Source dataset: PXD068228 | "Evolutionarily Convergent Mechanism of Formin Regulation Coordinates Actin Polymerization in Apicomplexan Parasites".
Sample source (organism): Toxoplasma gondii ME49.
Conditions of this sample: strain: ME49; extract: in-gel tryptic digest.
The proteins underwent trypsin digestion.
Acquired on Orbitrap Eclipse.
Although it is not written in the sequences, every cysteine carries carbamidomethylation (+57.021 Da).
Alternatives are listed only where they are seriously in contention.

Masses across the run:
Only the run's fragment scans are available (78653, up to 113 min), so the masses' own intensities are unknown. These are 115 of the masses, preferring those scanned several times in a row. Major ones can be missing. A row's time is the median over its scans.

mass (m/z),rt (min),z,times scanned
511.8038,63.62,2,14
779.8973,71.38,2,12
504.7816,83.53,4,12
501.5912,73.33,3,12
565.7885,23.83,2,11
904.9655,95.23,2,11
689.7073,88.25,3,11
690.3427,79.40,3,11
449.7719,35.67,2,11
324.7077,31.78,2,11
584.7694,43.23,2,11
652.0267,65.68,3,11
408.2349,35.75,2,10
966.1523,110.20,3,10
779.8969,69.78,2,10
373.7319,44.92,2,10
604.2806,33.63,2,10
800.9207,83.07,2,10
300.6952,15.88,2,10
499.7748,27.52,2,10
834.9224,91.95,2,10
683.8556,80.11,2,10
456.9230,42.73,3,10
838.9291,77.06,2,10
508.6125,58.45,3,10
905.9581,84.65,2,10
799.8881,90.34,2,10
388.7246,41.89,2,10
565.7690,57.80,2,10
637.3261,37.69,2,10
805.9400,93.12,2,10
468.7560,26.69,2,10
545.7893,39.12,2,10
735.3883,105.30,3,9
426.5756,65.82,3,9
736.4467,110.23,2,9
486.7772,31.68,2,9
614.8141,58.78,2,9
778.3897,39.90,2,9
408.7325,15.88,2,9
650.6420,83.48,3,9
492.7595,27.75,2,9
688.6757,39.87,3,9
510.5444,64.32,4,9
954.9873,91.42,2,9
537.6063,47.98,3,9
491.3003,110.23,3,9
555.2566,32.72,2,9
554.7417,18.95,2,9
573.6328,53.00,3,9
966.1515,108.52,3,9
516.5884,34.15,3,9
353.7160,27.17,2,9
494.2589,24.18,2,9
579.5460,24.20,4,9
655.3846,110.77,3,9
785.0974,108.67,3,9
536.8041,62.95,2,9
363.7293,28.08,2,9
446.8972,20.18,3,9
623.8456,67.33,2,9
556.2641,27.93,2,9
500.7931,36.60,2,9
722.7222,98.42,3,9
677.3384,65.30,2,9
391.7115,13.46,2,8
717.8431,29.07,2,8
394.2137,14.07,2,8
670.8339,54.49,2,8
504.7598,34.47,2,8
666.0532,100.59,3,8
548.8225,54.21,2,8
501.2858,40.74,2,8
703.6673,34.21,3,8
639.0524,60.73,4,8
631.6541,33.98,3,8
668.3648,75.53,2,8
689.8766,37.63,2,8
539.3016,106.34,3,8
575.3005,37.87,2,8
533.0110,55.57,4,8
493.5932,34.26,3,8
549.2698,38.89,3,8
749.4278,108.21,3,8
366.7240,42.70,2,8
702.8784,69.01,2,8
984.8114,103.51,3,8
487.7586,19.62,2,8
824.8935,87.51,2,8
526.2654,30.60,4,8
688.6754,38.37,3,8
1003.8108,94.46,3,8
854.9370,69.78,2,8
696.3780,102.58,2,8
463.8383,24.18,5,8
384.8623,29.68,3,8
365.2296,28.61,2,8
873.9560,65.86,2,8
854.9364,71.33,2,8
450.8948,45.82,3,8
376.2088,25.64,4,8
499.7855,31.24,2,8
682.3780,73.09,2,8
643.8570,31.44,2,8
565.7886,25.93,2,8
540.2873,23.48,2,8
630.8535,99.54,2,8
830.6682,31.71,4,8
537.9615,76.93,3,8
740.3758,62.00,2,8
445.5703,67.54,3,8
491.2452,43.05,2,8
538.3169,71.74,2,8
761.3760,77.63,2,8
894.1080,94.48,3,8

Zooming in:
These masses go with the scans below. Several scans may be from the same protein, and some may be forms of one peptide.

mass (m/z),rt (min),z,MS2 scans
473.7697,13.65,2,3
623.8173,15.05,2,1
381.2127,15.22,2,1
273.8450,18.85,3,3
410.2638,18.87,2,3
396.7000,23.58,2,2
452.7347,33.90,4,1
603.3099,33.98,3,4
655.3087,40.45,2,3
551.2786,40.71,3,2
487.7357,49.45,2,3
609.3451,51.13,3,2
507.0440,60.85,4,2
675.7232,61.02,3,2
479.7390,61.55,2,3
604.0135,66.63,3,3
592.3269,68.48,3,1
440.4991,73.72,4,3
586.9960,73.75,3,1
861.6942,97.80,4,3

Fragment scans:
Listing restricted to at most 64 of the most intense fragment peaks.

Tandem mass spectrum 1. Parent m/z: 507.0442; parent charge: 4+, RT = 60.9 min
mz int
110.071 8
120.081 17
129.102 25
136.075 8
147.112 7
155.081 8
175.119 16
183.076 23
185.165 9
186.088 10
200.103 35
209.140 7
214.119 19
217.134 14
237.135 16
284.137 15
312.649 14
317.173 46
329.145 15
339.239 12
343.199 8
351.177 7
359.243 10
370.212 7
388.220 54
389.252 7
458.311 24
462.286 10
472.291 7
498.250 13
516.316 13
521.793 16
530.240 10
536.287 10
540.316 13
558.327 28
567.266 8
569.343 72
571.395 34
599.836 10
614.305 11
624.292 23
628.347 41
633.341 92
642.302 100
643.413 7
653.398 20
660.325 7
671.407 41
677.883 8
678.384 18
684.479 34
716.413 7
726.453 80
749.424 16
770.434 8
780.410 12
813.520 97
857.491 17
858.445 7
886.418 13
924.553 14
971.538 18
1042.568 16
What each peak is:
726.45,y7
388.22,y4
671.41,b7
628.35,y13 2+
558.33,b6
129.10,y1-H2O
653.40,b7-H2O
214.12,int(VGG)
971.54,y9
857.49,y8
1042.57,y10
521.79,y10 2+
516.32,y5
540.32,b6-H2O
339.24,int(PIK)
599.84,y12 2+
343.20,int(LGAT)
677.88,y14 2+
643.41,a7
147.11,y1
370.21,y4-H2O
ID: SKLGATIVGGVANMPIKPGSK [confident, 99%]
From: rRNA 2'-O-methyltransferase fibrillarin (TGME49_311430, A0A125YVR6)
Probably co-isolated: HVGGFSGPFPM[Oxidation]TLR, charge 3, m/z 506.92; its peaks: y1 175.12, b2 237.14, b4 351.18, y3 389.25, b5 498.25, y4 536.29, y5 633.34, b7 642.30, y6 780.41, b9 886.42

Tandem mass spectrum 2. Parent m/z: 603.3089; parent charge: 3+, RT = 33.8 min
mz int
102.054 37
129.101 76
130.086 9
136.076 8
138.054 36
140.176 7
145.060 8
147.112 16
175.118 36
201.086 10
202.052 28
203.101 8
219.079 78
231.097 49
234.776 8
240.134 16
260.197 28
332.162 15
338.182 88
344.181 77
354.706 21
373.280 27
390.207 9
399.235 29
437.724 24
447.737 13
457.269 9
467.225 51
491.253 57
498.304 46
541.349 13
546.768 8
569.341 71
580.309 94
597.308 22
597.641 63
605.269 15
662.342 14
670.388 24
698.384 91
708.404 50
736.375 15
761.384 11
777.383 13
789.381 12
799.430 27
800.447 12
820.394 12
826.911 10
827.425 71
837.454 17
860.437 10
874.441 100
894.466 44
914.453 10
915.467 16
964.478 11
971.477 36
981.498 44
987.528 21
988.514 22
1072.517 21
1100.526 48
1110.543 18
What each peak is:
580.31,y4
698.38,b6
338.18,y2
569.34,b5
827.43,b7
597.64,p-NH3 3+
491.25,y8 2+
467.23,y3
708.40,y5
1100.53,b10
498.30,b4
981.50,y8
894.47,y7
102.05,Imm-E
175.12,y1
971.48,b9
399.24,b3
799.43,a7
670.39,a6
597.31,p-H2O 3+
354.71,y5 2+
1110.54,y9
837.45,y6
662.34,b12-H2O 2+
541.35,a5
447.74,y7 2+
964.48,y8-NH3
201.09,int(AE)
914.45,b8
546.77,y9-H2O 2+
136.08,Imm-Y
145.06,int(SG)
ID: RLEVAEESGEKIEYR [confident, 99%]
From: rRNA 2'-O-methyltransferase fibrillarin (TGME49_311430, A0A125YVR6)

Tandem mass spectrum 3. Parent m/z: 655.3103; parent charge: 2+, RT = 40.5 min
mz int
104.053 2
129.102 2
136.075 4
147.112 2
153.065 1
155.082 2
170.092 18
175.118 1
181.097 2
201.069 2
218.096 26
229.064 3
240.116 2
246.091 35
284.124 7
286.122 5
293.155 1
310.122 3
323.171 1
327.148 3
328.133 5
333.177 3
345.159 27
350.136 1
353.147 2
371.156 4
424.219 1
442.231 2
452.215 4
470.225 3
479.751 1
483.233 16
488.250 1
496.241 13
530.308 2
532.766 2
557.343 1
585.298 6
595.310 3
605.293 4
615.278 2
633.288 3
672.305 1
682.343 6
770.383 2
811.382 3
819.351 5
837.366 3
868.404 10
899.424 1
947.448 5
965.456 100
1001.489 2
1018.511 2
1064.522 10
What each peak is:
965.46,y9
246.09,b2
345.16,b3
218.10,a2
483.23,y9 2+
496.24,y4
1064.52,y10
868.40,y8
284.12,int(PGE)
682.34,y6
328.13,b3-NH3
947.45,y9-H2O
371.16,int(PGES)
136.08,Imm-Y
633.29,int(PGESVY)
811.38,y7
595.31,y5
470.23,int(PGESV)
333.18,y3
229.06,b2-NH3
327.15,b3-H2O
129.10,y1-H2O
155.08,int(PG)
147.11,y1
104.05,Imm-M
532.77,y10 2+
350.14,int(YGE)
ID: NMVPGESVYGEK [confident, 99%]
From: rRNA 2'-O-methyltransferase fibrillarin (TGME49_311430, A0A125YVR6)

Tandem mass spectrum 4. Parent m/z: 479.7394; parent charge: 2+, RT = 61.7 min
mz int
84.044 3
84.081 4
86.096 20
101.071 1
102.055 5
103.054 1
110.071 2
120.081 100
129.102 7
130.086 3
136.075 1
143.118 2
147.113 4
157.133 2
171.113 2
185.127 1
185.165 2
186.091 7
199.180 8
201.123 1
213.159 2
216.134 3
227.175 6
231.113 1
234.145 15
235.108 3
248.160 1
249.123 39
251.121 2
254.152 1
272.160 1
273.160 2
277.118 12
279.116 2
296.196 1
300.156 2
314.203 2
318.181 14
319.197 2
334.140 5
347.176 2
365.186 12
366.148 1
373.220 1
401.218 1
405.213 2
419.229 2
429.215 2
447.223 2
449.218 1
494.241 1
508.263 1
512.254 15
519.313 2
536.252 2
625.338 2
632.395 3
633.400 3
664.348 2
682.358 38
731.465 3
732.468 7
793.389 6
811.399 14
What each peak is:
120.08,Imm-F
249.12,a2
682.36,y6
86.10,Imm-L/I
234.15,y2
512.25,y4
811.40,y7
318.18,int(GIF)
365.19,y3
277.12,b2
129.10,y1-H2O
793.39,y7-H2O
334.14,b3
102.06,Imm-E
147.11,y1
84.08,Imm-K-NH3
130.09,y1-NH3
216.13,y2-H2O
84.04,Imm-E-H2O
279.12,int(FM)
429.22,b4-H2O
171.11,int(GI)
625.34,y5
419.23,a4
300.16,int(EGI)
347.18,y3-H2O
143.12,int(GI-CO)
251.12,int(FM-CO)
447.22,b4
664.35,y6-H2O
366.15,int(FMS)
449.22,int(GIFM)
494.24,y4-H2O
ID: FEGIFMSK [confident, 99%]
From: rRNA 2'-O-methyltransferase fibrillarin (TGME49_311430, A0A125YVR6)

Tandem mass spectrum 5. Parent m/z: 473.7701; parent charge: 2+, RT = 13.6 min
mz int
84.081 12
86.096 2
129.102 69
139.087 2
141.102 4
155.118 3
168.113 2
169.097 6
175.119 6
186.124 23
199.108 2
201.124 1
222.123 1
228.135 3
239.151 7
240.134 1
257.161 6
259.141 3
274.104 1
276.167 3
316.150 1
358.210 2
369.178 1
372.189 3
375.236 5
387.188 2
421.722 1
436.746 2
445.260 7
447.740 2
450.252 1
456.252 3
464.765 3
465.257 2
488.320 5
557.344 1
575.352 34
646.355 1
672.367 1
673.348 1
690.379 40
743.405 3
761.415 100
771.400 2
What each peak is:
761.42,y7
690.38,y6
575.35,y5
186.12,b2
84.08,Imm-K-NH3
445.26,y8 2+
239.15,b3-H2O
169.10,b2-NH3
257.16,b3
175.12,y1
488.32,y4
375.24,y3
372.19,b4
743.41,y7-H2O
259.14,y2-NH3
276.17,y2
464.77,p-H2O 2+
86.10,Imm-L/I
465.26,p-NH3 2+
436.75,y8-NH3 2+
387.19,int(ADSL)
168.11,b2-H2O
358.21,y3-NH3
672.37,y6-H2O
201.12,int(SL)
274.10,int(ADS)
557.34,y5-H2O
240.13,b3-NH3
316.15,int(DSL)
673.35,y6-NH3
ID: GKADSLVTR [confident, 99%]
From: rRNA 2'-O-methyltransferase fibrillarin (TGME49_311430, A0A125YVR6)

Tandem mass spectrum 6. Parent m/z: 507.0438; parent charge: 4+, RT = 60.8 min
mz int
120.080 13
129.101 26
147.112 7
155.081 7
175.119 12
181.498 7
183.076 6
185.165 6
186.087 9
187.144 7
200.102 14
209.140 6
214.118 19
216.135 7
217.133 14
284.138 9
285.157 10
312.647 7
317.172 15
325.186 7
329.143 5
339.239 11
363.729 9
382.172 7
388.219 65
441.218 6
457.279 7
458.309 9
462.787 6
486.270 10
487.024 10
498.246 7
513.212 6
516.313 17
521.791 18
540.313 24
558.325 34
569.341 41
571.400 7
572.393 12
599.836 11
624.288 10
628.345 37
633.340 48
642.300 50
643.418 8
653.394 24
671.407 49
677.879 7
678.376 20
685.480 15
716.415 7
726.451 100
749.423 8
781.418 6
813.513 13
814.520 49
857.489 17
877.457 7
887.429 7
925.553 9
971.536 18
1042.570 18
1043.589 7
The same precursor as scan 1 and at about the same time. The peaks in common include scan 1's y7, y8, y9, y10, y10 2+, y12 2+, y13 2+ and y14 2+.
What each peak is:
726.45,y7
388.22,y4
671.41,b7
628.35,y13 2+
558.33,b6
129.10,y1-H2O
540.31,b6-H2O
653.39,b7-H2O
214.12,int(VGG)
971.54,y9
521.79,y10 2+
1042.57,y10
857.49,y8
516.31,y5
339.24,int(PIK)
599.84,y12 2+
486.27,y9 2+
285.16,int(VAN)
363.73,y7 2+
186.09,int(AN)
643.42,a7
216.14,b2
147.11,y1
677.88,y14 2+
457.28,b5
155.08,int(PG)
ID: SKLGATIVGGVANMPIKPGSK [confident, 99%]
From: rRNA 2'-O-methyltransferase fibrillarin (TGME49_311430, A0A125YVR6)
Probably co-isolated: HVGGFSGPFPM[Oxidation]TLR, charge 3, m/z 506.92; its peaks: y1 175.12, b5 498.25, y5 633.34, b7 642.30, y7 877.46

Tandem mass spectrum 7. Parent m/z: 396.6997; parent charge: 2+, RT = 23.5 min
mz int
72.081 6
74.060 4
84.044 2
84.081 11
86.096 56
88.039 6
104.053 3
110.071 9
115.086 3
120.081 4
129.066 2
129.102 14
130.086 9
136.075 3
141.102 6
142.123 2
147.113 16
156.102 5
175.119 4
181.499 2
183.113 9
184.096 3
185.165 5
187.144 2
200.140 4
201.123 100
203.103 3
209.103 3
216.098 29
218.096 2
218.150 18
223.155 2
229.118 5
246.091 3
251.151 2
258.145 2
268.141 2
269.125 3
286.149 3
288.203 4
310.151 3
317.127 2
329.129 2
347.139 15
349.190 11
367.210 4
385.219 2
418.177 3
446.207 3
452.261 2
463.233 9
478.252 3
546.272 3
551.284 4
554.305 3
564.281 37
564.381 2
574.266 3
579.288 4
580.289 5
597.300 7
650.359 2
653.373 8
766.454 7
What each peak is:
201.12,a2
86.10,Imm-L/I
564.28,y5
216.10,int(TN)
218.15,y2
147.11,y1
347.14,int(TNM)
129.10,y1-H2O
84.08,Imm-K-NH3
349.19,y3
130.09,y1-NH3
463.23,y4
88.04,a1
229.12,b2
74.06,Imm-T
200.14,y2-H2O
446.21,y4-NH3
104.05,Imm-M
418.18,int(TNMA)
246.09,int(NM)
546.27,y5-H2O
317.13,int(NMA)
329.13,int(TNM-H2O)
218.10,int(NM-CO)
ID: DLTNMAK [confident, 99%]
From: rRNA 2'-O-methyltransferase fibrillarin (TGME49_311430, A0A125YVR6)

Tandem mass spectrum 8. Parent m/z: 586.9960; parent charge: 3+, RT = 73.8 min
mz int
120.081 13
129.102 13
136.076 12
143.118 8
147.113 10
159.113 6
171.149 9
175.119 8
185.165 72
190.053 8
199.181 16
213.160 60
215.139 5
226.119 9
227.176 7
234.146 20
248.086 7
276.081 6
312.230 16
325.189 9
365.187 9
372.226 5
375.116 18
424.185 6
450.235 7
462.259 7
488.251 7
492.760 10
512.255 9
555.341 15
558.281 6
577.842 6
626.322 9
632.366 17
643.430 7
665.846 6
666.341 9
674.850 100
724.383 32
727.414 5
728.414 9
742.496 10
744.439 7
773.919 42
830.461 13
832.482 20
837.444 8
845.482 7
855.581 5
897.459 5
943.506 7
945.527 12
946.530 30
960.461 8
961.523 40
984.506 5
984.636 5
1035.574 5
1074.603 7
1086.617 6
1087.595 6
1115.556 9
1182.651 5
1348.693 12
Compared with scan 4, this peptide measures about 800.50 Da heavier. Shared peaks include scan 4's y1, y2, y3 and y4.
What each peak is:
674.85,y11 2+
185.17,a2
213.16,b2
773.92,y13 2+
724.38,y12 2+
234.15,y2
312.23,b3
129.10,y1-H2O
830.46,y14 2+
120.08,Imm-F
1348.69,y11
147.11,y1
626.32,y10 2+
512.26,y4
365.19,y3
666.34,y11-NH3 2+
665.85,y11-H2O 2+
ID: VLVVPHRFEGIFMSK [confident, 99%]
From: rRNA 2'-O-methyltransferase fibrillarin (TGME49_311430, A0A125YVR6)
Probably co-isolated: VLESLGILDSK, charge 2, m/z 587.34; its peaks: y4 462.26, y6 632.37, y8 832.48, y9 961.52, y10 1074.60

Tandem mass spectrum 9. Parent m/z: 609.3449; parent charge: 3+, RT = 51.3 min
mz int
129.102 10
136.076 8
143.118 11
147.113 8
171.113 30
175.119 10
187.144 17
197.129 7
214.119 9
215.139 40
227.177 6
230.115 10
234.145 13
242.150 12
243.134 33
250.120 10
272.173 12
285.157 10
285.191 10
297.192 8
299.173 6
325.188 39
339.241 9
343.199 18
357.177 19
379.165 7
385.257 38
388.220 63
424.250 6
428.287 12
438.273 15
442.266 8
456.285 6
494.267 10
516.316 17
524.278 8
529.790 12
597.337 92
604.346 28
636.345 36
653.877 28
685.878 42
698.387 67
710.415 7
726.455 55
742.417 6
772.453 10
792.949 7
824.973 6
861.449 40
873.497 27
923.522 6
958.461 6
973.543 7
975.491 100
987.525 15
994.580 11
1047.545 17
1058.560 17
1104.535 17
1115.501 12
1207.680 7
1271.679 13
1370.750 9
Relative to scan 6, this peptide measures about 199.13 Da lighter. The peaks in common include scan 6's y1, y4, y5 and y7.
What each peak is:
388.22,y4
726.46,y7
685.88,y14 2+
325.19,b4-H2O
636.35,y13 2+
171.11,b2
653.88,y14-CH4SO 2+
604.35,y13-CH4SO 2+
873.50,y8
343.20,b4
1058.56,y10
516.32,y5
987.53,y9
438.27,b5-H2O
234.15,y2
1271.68,y13
529.79,y10 2+
428.29,a5
242.15,b3
143.12,a2
129.10,y1-H2O
230.12,int(GAT)
285.16,int(VAN)
494.27,y9 2+
339.24,int(PIK)
214.12,int(VGG)
1370.75,y14
147.11,y1
1207.68,y13-CH4SO
792.95,y16 2+
456.29,b5
742.42,y15 2+
ID: LGATIVGGVANM[Oxidation]PIKPGSK [confident, 99%]
From: rRNA 2'-O-methyltransferase fibrillarin (TGME49_311430, A0A125YVR6)

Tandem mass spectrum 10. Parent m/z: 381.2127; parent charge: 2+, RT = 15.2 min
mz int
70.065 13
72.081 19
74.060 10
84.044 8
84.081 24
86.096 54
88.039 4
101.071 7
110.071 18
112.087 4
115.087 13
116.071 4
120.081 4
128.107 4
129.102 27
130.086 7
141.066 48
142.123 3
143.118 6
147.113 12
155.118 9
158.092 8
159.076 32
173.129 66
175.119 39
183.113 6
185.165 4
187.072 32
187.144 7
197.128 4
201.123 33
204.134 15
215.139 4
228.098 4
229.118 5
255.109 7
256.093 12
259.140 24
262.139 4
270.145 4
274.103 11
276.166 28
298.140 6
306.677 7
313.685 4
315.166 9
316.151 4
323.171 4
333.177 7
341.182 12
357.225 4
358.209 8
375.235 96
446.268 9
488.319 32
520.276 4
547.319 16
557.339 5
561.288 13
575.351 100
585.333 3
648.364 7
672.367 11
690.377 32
Against scan 5, this peptide measures about 185.11 Da lighter. The peaks in common include scan 5's y1, y2, y3, y4, y5 and y6. Moved by the same mass: scan 5's b4 to 187.07 (b2 here).
What each peak is:
575.35,y5
375.24,y3
173.13,int(SL-CO)
86.10,Imm-L/I
175.12,y1
201.12,int(SL)
690.38,y6
187.07,b2
159.08,a2
488.32,y4
276.17,y2
259.14,y2-NH3
72.08,Imm-V
256.09,b3-H2O
672.37,y6-H2O
274.10,b3
74.06,Imm-T
158.09,y1-NH3
358.21,y3-NH3
183.11,int(SL-H2O)
298.14,int(DSL-H2O)
557.34,y5-H2O
357.23,y3-H2O
88.04,Imm-D
112.09,Imm-R-NH3
316.15,int(DSL)
ID: ADSLVTR [confident, 99%]
From: rRNA 2'-O-methyltransferase fibrillarin (TGME49_311430, A0A125YVR6)

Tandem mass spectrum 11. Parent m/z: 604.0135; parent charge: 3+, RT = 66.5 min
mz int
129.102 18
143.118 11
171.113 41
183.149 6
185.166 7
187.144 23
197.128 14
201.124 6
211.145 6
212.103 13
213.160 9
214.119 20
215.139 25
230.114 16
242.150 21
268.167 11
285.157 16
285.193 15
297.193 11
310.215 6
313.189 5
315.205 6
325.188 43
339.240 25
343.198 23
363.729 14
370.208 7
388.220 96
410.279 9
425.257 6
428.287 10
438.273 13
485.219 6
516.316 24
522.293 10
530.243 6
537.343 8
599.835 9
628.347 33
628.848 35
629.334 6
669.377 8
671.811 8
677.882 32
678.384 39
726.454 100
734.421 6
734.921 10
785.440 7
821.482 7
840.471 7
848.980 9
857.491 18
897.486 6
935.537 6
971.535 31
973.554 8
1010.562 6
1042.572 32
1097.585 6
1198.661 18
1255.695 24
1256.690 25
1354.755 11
Relative to scan 9, the neutral mass is about 15.99 Da lighter. Recurring here: scan 9's b2, b3, b4, y4, y5 and y7. Moved by the same mass, divided by the ion's charge: that scan's y8 to 857.49, y9 to 971.54, y10 to 1042.57, y13 to 1255.70, y13 2+ to 628.35.
What each peak is:
726.45,y7
388.22,y4
325.19,b4-H2O
171.11,b2
678.38,y14 2+ isotope
628.85,y13 2+ isotope
628.35,y13 2+
1042.57,y10
677.88,y14 2+
971.54,y9
339.24,int(PIK)
215.14,int(TI)
1256.69,y13 isotope
1255.70,y13
516.32,y5
187.14,int(TI-CO)
343.20,b4
242.15,b3
214.12,int(VGG)
857.49,y8
129.10,y1-H2O
1198.66,y12
285.16,int(VAN)
230.11,int(GAT)
197.13,int(TI-H2O)
363.73,y7 2+
212.10,int(GAT-H2O)
438.27,b5-H2O
143.12,a2
1354.76,y14
734.92,y15 2+ isotope
848.98,y18 2+
213.16,int(IV)
599.84,y12 2+
537.34,b6-H2O
840.47,y8-NH3
821.48,b10-H2O
370.21,y4-H2O
185.17,int(IV-CO)
183.15,int(PI-CO)
315.21,y6 2+
211.15,int(PI)
935.54,b11-H2O
734.42,y15 2+
313.19,int(VGGV)
ID: LGATIVGGVANMPIKPGSK [confident, 99%]
From: rRNA 2'-O-methyltransferase fibrillarin (TGME49_311430, A0A125YVR6)

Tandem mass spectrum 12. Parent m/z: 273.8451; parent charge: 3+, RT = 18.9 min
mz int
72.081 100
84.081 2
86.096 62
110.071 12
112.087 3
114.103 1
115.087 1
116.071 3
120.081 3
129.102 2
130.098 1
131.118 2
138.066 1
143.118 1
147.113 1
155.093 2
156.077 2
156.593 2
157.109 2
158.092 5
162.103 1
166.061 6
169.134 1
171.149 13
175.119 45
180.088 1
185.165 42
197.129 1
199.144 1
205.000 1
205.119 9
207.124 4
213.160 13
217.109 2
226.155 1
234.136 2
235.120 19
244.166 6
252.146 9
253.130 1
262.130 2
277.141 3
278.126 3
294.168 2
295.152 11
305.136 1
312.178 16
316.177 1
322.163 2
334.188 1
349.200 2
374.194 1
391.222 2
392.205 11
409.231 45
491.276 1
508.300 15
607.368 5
Against scan 8, this peptide measures about 939.45 Da lighter. Recurring here: that scan's b2. Shifted by that mass, divided by the ion's charge: scan 8's y10 2+ to 156.59 (y2 2+ here), y11 to 409.23 (y3 here), y11 2+ to 205.12 (y3 2+ here).
What each peak is:
72.08,Imm-V
86.10,Imm-L/I
409.23,y3
175.12,y1
185.17,a2
235.12,int(PH)
312.18,y2
508.30,y4
171.15,int(VV-CO)
213.16,b2
110.07,Imm-H
392.21,y3-NH3
295.15,y2-NH3
205.12,y3 2+
158.09,y1-NH3
607.37,y5
207.12,int(PH-CO)
112.09,Imm-R-NH3
391.22,y3-H2O
294.17,y2-H2O
156.59,y2 2+
157.11,y1-H2O
199.14,int(VV)
491.28,y4-NH3
169.13,int(VP-CO)
334.19,int(VPH)
197.13,int(VP)
ID: VLVVPHR [confident, 99%]
From: rRNA 2'-O-methyltransferase fibrillarin (TGME49_311430, A0A125YVR6)

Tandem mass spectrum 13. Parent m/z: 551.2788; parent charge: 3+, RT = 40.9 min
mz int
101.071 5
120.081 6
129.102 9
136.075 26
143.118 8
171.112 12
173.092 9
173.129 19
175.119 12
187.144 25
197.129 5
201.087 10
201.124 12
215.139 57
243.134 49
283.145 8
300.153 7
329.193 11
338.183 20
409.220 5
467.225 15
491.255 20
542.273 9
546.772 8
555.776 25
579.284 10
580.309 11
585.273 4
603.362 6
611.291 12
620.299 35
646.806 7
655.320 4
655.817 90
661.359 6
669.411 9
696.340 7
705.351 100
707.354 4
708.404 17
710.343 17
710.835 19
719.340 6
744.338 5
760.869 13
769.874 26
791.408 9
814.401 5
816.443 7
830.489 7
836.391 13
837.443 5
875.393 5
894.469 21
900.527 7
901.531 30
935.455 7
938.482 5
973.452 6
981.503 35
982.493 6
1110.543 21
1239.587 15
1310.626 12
Relative to scan 2, the neutral mass is about 156.09 Da lighter. The peaks in common include that scan's y3, y4, y5, y6, y7, y8, y8 2+ and y9.
What each peak is:
705.35,y12 2+
655.82,y11 2+
215.14,a2
243.13,b2
981.50,y8
620.30,y10 2+
769.87,y13 2+
136.08,Imm-Y
555.78,y9 2+
894.47,y7
1110.54,y9
491.26,y8 2+
338.18,y2
708.40,y5
1239.59,y10
467.23,y3
760.87,y13-H2O 2+
1310.63,y11
171.11,int(VA)
175.12,y1
611.29,y10-H2O 2+
580.31,y4
201.09,int(AE)
173.09,int(AE-CO)
143.12,int(VA-CO)
546.77,y9-H2O 2+
646.81,y11-H2O 2+
696.34,y12-H2O 2+
837.44,y6
ID: LEVAEESGEKIEYR [confident, 99%]
From: rRNA 2'-O-methyltransferase fibrillarin (TGME49_311430, A0A125YVR6)

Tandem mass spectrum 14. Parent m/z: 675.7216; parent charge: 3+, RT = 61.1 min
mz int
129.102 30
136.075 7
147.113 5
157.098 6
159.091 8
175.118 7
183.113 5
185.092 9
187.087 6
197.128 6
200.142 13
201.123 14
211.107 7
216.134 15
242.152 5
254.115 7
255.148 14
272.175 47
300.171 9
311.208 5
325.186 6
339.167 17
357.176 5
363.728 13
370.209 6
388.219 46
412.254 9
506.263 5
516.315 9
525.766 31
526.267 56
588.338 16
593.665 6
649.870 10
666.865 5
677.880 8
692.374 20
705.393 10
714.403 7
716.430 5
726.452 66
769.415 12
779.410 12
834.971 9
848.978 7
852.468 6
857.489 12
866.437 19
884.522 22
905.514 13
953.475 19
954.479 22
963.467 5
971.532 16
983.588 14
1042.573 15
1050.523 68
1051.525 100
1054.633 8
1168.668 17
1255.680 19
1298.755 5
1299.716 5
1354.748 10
The same neutral mass as scan 6, in a different charge state and at about the same time. Recurring here: scan 6's y4, y5, y7, y7 2+, y8, y9, y10 and y14 2+.
What each peak is:
726.45,y7
388.22,y4
129.10,y1-H2O
884.52,b10
1255.68,y13
1168.67,b13
971.53,y9
1042.57,y10
216.13,b2
983.59,b11
363.73,y7 2+
905.51,y19 2+
857.49,y8
1354.75,y14
516.32,y5
1054.63,b12
677.88,y14 2+
848.98,y18 2+
370.21,y4-H2O
1299.72,b14
242.15,int(LGA)
147.11,y1
311.21,b3-H2O
ID: SKLGATIVGGVANMPIKPGSK [confident, 99%]
From: rRNA 2'-O-methyltransferase fibrillarin (TGME49_311430, A0A125YVR6)

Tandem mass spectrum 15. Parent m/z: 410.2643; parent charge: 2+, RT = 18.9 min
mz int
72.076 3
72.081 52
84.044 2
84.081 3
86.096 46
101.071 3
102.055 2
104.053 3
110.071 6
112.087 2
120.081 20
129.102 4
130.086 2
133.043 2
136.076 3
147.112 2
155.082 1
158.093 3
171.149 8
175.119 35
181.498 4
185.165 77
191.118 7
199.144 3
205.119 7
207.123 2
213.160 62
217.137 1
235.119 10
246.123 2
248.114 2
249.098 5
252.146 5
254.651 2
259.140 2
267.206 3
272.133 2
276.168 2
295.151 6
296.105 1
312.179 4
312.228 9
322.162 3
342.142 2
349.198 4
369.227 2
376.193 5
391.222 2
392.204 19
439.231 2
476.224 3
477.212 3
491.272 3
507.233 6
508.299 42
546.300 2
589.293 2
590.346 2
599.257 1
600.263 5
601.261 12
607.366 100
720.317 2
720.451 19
Same neutral mass as scan 12, in a different charge state and at about the same time. Shared peaks include scan 12's b2, y1, y2, y4 and y5.
What each peak is:
607.37,y5
185.17,a2
213.16,b2
72.08,Imm-V
86.10,Imm-L/I
508.30,y4
175.12,y1
392.20,y3-NH3
720.45,y6
235.12,int(PH)
312.23,b3
171.15,int(VV-CO)
295.15,y2-NH3
110.07,Imm-H
312.18,y2
199.14,int(VV)
158.09,y1-NH3
491.27,y4-NH3
391.22,y3-H2O
254.65,y4 2+
590.35,y5-NH3
207.12,int(PH-CO)
112.09,Imm-R-NH3
ID: VLVVPHR [confident, 99%]
From: rRNA 2'-O-methyltransferase fibrillarin (TGME49_311430, A0A125YVR6)

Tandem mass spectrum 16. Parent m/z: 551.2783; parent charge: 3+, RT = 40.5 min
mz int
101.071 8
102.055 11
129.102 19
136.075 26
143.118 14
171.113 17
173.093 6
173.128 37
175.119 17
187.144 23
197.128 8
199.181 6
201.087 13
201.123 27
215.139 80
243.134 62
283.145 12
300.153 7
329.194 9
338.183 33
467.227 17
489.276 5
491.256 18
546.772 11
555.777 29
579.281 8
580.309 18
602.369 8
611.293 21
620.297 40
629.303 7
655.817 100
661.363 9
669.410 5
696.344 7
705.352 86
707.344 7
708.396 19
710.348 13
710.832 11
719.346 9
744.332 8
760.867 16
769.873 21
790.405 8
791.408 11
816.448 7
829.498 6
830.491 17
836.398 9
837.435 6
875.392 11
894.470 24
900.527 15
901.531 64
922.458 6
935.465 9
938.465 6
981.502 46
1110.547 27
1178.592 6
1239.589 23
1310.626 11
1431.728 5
The same precursor as scan 13 and at about the same time. Recurring here: scan 13's y9, y9 2+, y10, y10 2+, y11, y11 2+, y12 2+ and y13 2+.
What each peak is:
655.82,y11 2+
705.35,y12 2+
215.14,a2
243.13,b2
981.50,y8
620.30,y10 2+
338.18,y2
555.78,y9 2+
1110.55,y9
136.08,Imm-Y
894.47,y7
1239.59,y10
611.29,y10-H2O 2+
769.87,y13 2+
580.31,y4
491.26,y8 2+
171.11,int(VA)
175.12,y1
467.23,y3
760.87,y13-H2O 2+
143.12,int(VA-CO)
201.09,int(AE)
546.77,y9-H2O 2+
102.06,Imm-E
1310.63,y11
696.34,y12-H2O 2+
300.15,int(EVA)
173.09,int(AE-CO)
ID: LEVAEESGEKIEYR [confident, 99%]
From: rRNA 2'-O-methyltransferase fibrillarin (TGME49_311430, A0A125YVR6)

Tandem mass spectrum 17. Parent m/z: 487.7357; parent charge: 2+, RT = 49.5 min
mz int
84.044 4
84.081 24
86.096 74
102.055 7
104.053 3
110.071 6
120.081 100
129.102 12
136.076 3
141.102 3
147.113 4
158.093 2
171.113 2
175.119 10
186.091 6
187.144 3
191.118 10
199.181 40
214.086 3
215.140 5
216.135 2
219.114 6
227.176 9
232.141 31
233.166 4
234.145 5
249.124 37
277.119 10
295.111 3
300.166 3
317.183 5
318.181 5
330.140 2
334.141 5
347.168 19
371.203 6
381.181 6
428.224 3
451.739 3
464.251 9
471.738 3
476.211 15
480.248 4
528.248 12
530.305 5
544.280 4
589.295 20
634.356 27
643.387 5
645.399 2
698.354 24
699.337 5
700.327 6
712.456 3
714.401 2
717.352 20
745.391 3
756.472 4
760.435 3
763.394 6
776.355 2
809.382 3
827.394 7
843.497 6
Compared with scan 4, the neutral mass is about 15.99 Da heavier. Shared peaks include that scan's b2, b3, y1 and y2. Moved by the same mass: that scan's y3 to 381.18, y4 to 528.25, y6 to 698.35, y7 to 827.39.
What each peak is:
120.08,Imm-F
86.10,Imm-L/I
249.12,a2
634.36,y6-CH4SO
698.35,y6
84.08,Imm-K-NH3
528.25,y4
129.10,y1-H2O
277.12,b2
464.25,y4-CH4SO
102.06,Imm-E
827.39,y7
381.18,y3
234.15,y2
318.18,int(GIF)
334.14,b3
317.18,y3-CH4SO
84.04,Imm-E-H2O
147.11,y1
809.38,y7-H2O
104.05,Imm-M
295.11,int(FM[Oxidation])
216.14,y2-H2O
171.11,int(GI)
ID: FEGIFM[Oxidation]SK [confident, 99%]
From: rRNA 2'-O-methyltransferase fibrillarin (TGME49_311430, A0A125YVR6)

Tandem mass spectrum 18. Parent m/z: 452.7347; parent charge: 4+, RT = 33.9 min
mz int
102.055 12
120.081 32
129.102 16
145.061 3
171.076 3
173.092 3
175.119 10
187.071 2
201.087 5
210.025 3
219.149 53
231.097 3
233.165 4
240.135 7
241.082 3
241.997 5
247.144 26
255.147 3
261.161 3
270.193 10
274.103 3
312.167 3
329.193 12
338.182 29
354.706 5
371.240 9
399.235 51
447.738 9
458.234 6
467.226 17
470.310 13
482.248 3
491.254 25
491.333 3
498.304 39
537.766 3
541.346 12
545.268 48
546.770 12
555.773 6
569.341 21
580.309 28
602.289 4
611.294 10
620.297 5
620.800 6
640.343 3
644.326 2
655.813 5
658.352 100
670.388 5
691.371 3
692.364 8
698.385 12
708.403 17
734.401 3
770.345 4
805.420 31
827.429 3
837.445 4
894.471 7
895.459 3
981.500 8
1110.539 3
Same neutral mass as scan 2, in a different charge state and at about the same time. Shared peaks include scan 2's y5, y5 2+, y6, y7, y7 2+, y8, y8 2+ and y9.
What each peak is:
399.24,b3
545.27,b14 3+
498.30,b4
338.18,y2
580.31,y4
491.25,y8 2+
569.34,b5
467.23,y3
708.40,y5
470.31,a4
546.77,y9-H2O 2+
698.39,b6
102.06,Imm-E
541.35,a5
611.29,y10-H2O 2+
270.19,b2
175.12,y1
447.74,y7 2+
371.24,a3
981.50,y8
894.47,y7
620.80,y10 2+ isotope
555.77,y9 2+
354.71,y5 2+
655.81,y11 2+
670.39,a6
201.09,int(AE)
620.30,y10 2+
837.45,y6
173.09,int(AE-CO)
482.25,y8-H2O 2+
274.10,int(ESG)
145.06,int(SG)
691.37,y5-NH3
1110.54,y9
827.43,b7
187.07,int(GE)
ID: RLEVAEESGEKIEYR [confident, 99%]
From: rRNA 2'-O-methyltransferase fibrillarin (TGME49_311430, A0A125YVR6)
Probably co-isolated: VFLSEGPR, charge 2, m/z 452.75; its peaks: b2 247.14, y3 329.19, y4 458.23, y6 658.35, y7 805.42

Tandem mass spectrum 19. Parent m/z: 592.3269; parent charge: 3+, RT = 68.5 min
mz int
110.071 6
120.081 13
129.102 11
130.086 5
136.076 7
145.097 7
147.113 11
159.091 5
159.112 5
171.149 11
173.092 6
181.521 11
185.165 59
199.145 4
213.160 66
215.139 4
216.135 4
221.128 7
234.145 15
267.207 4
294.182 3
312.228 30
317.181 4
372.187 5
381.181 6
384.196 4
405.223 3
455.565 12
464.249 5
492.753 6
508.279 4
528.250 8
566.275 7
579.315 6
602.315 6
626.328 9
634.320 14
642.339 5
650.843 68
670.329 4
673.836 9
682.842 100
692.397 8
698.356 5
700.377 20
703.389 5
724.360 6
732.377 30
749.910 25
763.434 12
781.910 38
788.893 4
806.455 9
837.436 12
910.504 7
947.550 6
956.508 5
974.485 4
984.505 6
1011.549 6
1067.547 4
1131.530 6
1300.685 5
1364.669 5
Relative to scan 8, the neutral mass is about 15.99 Da heavier. Shared peaks include that scan's b2, b3, y1 and y2. Shifted by that mass, divided by the ion's charge: scan 8's y3 to 381.18, y4 to 528.25, y10 2+ to 634.32, y11 to 1364.67, y11 2+ to 682.84.
What each peak is:
682.84,y11 2+
650.84,y11-CH4SO 2+
213.16,b2
185.17,a2
781.91,y13 2+
732.38,y12 2+
312.23,b3
749.91,y13-CH4SO 2+
700.38,y12-CH4SO 2+
234.15,y2
634.32,y10 2+
120.08,Imm-F
129.10,y1-H2O
147.11,y1
171.15,int(VV-CO)
673.84,y11-H2O 2+
528.25,y4
381.18,y3
110.07,Imm-H
602.32,y10-CH4SO 2+
1300.69,y11-CH4SO
464.25,y4-CH4SO
1364.67,y11
698.36,y6
130.09,y1-NH3
317.18,y3-CH4SO
216.14,y2-H2O
199.15,int(VV)
ID: VLVVPHRFEGIFM[Oxidation]SK [confident, 99%]
From: rRNA 2'-O-methyltransferase fibrillarin (TGME49_311430, A0A125YVR6)

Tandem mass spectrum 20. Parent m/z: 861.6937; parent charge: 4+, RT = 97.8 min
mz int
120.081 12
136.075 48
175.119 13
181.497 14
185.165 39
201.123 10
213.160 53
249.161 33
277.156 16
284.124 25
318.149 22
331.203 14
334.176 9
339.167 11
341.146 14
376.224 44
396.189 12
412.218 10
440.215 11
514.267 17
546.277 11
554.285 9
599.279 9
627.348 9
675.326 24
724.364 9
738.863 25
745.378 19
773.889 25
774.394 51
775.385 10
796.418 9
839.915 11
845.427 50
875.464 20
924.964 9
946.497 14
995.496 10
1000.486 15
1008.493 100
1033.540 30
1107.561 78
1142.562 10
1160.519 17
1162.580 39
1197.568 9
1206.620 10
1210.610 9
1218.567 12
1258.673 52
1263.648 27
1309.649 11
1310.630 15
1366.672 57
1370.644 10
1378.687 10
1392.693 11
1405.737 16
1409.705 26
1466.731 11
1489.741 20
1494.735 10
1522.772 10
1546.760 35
What each peak is:
1008.49,y8
1107.56,y9
213.16,b2
774.39,y6
845.43,y7
136.08,Imm-Y
376.22,b3
185.17,a2
1546.76,y14
249.16,int(LY-CO)
1263.65,y11
773.89,y14 2+
284.12,int(GPE)
675.33,y5
1489.74,y13
745.38,y13 2+
277.16,int(LY)
341.15,int(GPEG)
175.12,y1
120.08,Imm-F
546.28,y4
1392.69,y12
1378.69,y26 2+
201.12,int(TV)
1206.62,y10
1142.56,y21 2+
554.29,y9 2+
334.18,int(YLG)
ID: VLYLGAANGTTVSHVSDIVGPEGVVYAVEFSHR [confident, 99%]
From: rRNA 2'-O-methyltransferase fibrillarin (TGME49_311430, A0A125YVR6)

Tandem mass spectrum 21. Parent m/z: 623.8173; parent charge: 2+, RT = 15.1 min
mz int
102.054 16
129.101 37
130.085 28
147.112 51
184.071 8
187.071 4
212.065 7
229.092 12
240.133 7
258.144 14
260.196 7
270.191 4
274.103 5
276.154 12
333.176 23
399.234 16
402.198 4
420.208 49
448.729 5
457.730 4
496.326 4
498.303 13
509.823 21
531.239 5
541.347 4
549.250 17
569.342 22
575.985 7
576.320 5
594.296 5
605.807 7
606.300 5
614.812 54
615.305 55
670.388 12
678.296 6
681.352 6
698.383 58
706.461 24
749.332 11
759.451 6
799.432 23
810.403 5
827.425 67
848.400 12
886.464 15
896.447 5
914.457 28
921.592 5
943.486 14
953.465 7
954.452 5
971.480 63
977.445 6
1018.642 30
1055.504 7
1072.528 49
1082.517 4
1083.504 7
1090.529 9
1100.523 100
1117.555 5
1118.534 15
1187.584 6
Against scan 2, the neutral mass is about 561.28 Da lighter. The peaks in common include scan 2's b3, b4, b5, b6, b7, b8, b9 and b10. Shifted by that mass: scan 2's y7 to 333.18 (y3 here), y8 to 420.21 (y4 here), y9 to 549.25 (y5 here).
What each peak is:
1100.52,b10
827.43,b7
971.48,b9
698.38,b6
615.31,p-NH3 2+
614.81,p-H2O 2+
147.11,y1
420.21,y4
1072.53,y10-H2O
129.10,y1-H2O
130.09,y1-NH3
914.46,b8
799.43,a7
333.18,y3
569.34,b5
549.25,y5
399.23,b3
102.05,Imm-E
886.46,a8
258.14,y2-H2O
943.49,a9
498.30,b4
670.39,a6
848.40,y8
276.15,y2
749.33,y7
1090.53,y10
1083.50,b10-NH3
953.47,b9-H2O
977.45,y9
681.35,b6-NH3
678.30,y6
954.45,b9-NH3
810.40,b7-NH3
896.45,b8-H2O
448.73,b8-H2O 2+
531.24,y5-H2O
274.10,int(ESG)
270.19,b2
457.73,b8 2+
1082.52,b10-H2O
402.20,y4-H2O
187.07,int(GE)
541.35,a5
ID: RLEVAEESGEK [confident, 99%]
From: rRNA 2'-O-methyltransferase fibrillarin (TGME49_311430, A0A125YVR6)

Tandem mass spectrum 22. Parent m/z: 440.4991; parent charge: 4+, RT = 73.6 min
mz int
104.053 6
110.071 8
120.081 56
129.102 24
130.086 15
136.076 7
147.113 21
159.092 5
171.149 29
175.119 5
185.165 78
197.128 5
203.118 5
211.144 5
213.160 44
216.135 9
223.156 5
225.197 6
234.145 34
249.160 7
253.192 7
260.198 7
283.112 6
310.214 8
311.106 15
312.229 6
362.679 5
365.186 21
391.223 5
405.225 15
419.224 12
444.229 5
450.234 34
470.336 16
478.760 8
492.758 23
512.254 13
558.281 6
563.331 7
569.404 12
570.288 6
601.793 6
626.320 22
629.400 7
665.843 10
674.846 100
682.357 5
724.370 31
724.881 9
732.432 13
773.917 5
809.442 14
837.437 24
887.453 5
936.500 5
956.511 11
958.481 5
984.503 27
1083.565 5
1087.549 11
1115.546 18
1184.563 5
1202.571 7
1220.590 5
The same neutral mass as scan 8, at another charge and at about the same time. Recurring here: that scan's b3, y1, y2, y3, y4, y10 2+, y11 2+ and y13 2+.
What each peak is:
674.85,y11 2+
185.17,a2
120.08,Imm-F
213.16,b2
234.15,y2
450.23,y11 3+
129.10,y1-H2O
626.32,y10 2+
365.19,y3
147.11,y1
130.09,y1-NH3
512.25,y4
665.84,y11-H2O 2+
216.14,y2-H2O
110.07,Imm-H
104.05,Imm-M
312.23,b3
958.48,y8
773.92,y13 2+
197.13,int(VP)
682.36,y6
391.22,int(PHR)
ID: VLVVPHRFEGIFMSK [confident, 99%]
From: rRNA 2'-O-methyltransferase fibrillarin (TGME49_311430, A0A125YVR6)

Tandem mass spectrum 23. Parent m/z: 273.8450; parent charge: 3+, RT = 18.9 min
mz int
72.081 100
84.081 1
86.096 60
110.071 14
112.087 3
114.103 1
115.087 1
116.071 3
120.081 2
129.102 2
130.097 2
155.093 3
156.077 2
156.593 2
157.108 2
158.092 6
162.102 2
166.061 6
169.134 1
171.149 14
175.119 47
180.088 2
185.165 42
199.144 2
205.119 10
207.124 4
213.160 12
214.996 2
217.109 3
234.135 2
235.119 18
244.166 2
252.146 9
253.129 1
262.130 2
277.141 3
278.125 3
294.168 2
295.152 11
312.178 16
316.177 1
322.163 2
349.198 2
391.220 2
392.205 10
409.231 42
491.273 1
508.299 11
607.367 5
Same precursor as scan 12 and at about the same time. Shared peaks include scan 12's b2, y1, y2, y2 2+, y3, y3 2+, y4 and y5.
What each peak is:
72.08,Imm-V
86.10,Imm-L/I
175.12,y1
185.17,a2
409.23,y3
235.12,int(PH)
312.18,y2
171.15,int(VV-CO)
110.07,Imm-H
213.16,b2
508.30,y4
295.15,y2-NH3
392.21,y3-NH3
205.12,y3 2+
158.09,y1-NH3
607.37,y5
207.12,int(PH-CO)
112.09,Imm-R-NH3
294.17,y2-H2O
391.22,y3-H2O
157.11,y1-H2O
156.59,y2 2+
199.14,int(VV)
491.27,y4-NH3
ID: VLVVPHR [confident, 99%]
From: rRNA 2'-O-methyltransferase fibrillarin (TGME49_311430, A0A125YVR6)

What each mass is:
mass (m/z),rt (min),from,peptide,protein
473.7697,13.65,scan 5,GKADSLVTR,rRNA 2'-O-methyltransferase fibrillarin (A0A125YVR6)
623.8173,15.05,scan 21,RLEVAEESGEK,rRNA 2'-O-methyltransferase fibrillarin (A0A125YVR6)
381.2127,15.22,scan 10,ADSLVTR,rRNA 2'-O-methyltransferase fibrillarin (A0A125YVR6)
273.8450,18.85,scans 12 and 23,VLVVPHR,rRNA 2'-O-methyltransferase fibrillarin (A0A125YVR6)
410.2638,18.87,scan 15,VLVVPHR,rRNA 2'-O-methyltransferase fibrillarin (A0A125YVR6)
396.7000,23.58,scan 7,DLTNMAK,rRNA 2'-O-methyltransferase fibrillarin (A0A125YVR6)
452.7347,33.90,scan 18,RLEVAEESGEKIEYR,rRNA 2'-O-methyltransferase fibrillarin (A0A125YVR6)
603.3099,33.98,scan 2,RLEVAEESGEKIEYR,rRNA 2'-O-methyltransferase fibrillarin (A0A125YVR6)
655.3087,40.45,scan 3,NMVPGESVYGEK,rRNA 2'-O-methyltransferase fibrillarin (A0A125YVR6)
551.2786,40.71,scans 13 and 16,LEVAEESGEKIEYR,rRNA 2'-O-methyltransferase fibrillarin (A0A125YVR6)
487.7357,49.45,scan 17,FEGIFM[Oxidation]SK,rRNA 2'-O-methyltransferase fibrillarin (A0A125YVR6)
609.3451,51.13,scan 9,LGATIVGGVANM[Oxidation]PIKPGSK,rRNA 2'-O-methyltransferase fibrillarin (A0A125YVR6)
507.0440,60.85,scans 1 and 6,SKLGATIVGGVANMPIKPGSK,rRNA 2'-O-methyltransferase fibrillarin (A0A125YVR6)
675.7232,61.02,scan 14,SKLGATIVGGVANMPIKPGSK,rRNA 2'-O-methyltransferase fibrillarin (A0A125YVR6)
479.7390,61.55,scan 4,FEGIFMSK,rRNA 2'-O-methyltransferase fibrillarin (A0A125YVR6)
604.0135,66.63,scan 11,LGATIVGGVANMPIKPGSK,rRNA 2'-O-methyltransferase fibrillarin (A0A125YVR6)
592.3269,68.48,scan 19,VLVVPHRFEGIFM[Oxidation]SK,rRNA 2'-O-methyltransferase fibrillarin (A0A125YVR6)
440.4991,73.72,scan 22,VLVVPHRFEGIFMSK,rRNA 2'-O-methyltransferase fibrillarin (A0A125YVR6)
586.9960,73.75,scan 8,VLVVPHRFEGIFMSK,rRNA 2'-O-methyltransferase fibrillarin (A0A125YVR6)
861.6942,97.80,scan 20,VLYLGAANGTTVSHVSDIVGPEGVVYAVEFSHR,rRNA 2'-O-methyltransferase fibrillarin (A0A125YVR6)

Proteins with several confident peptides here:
- Scans 1, 2, 3, 4, 5, 6, 7, 8, 9, 10, 11, 12, 13, 14, 15, 16, 17, 18, 19, 20, 21, 22 and 23: 13 peptides of rRNA 2'-O-methyltransferase fibrillarin (TGME49_311430, A0A125YVR6). These scans cover residues 69-119, 126-179 and 183-189 of its 304 residues.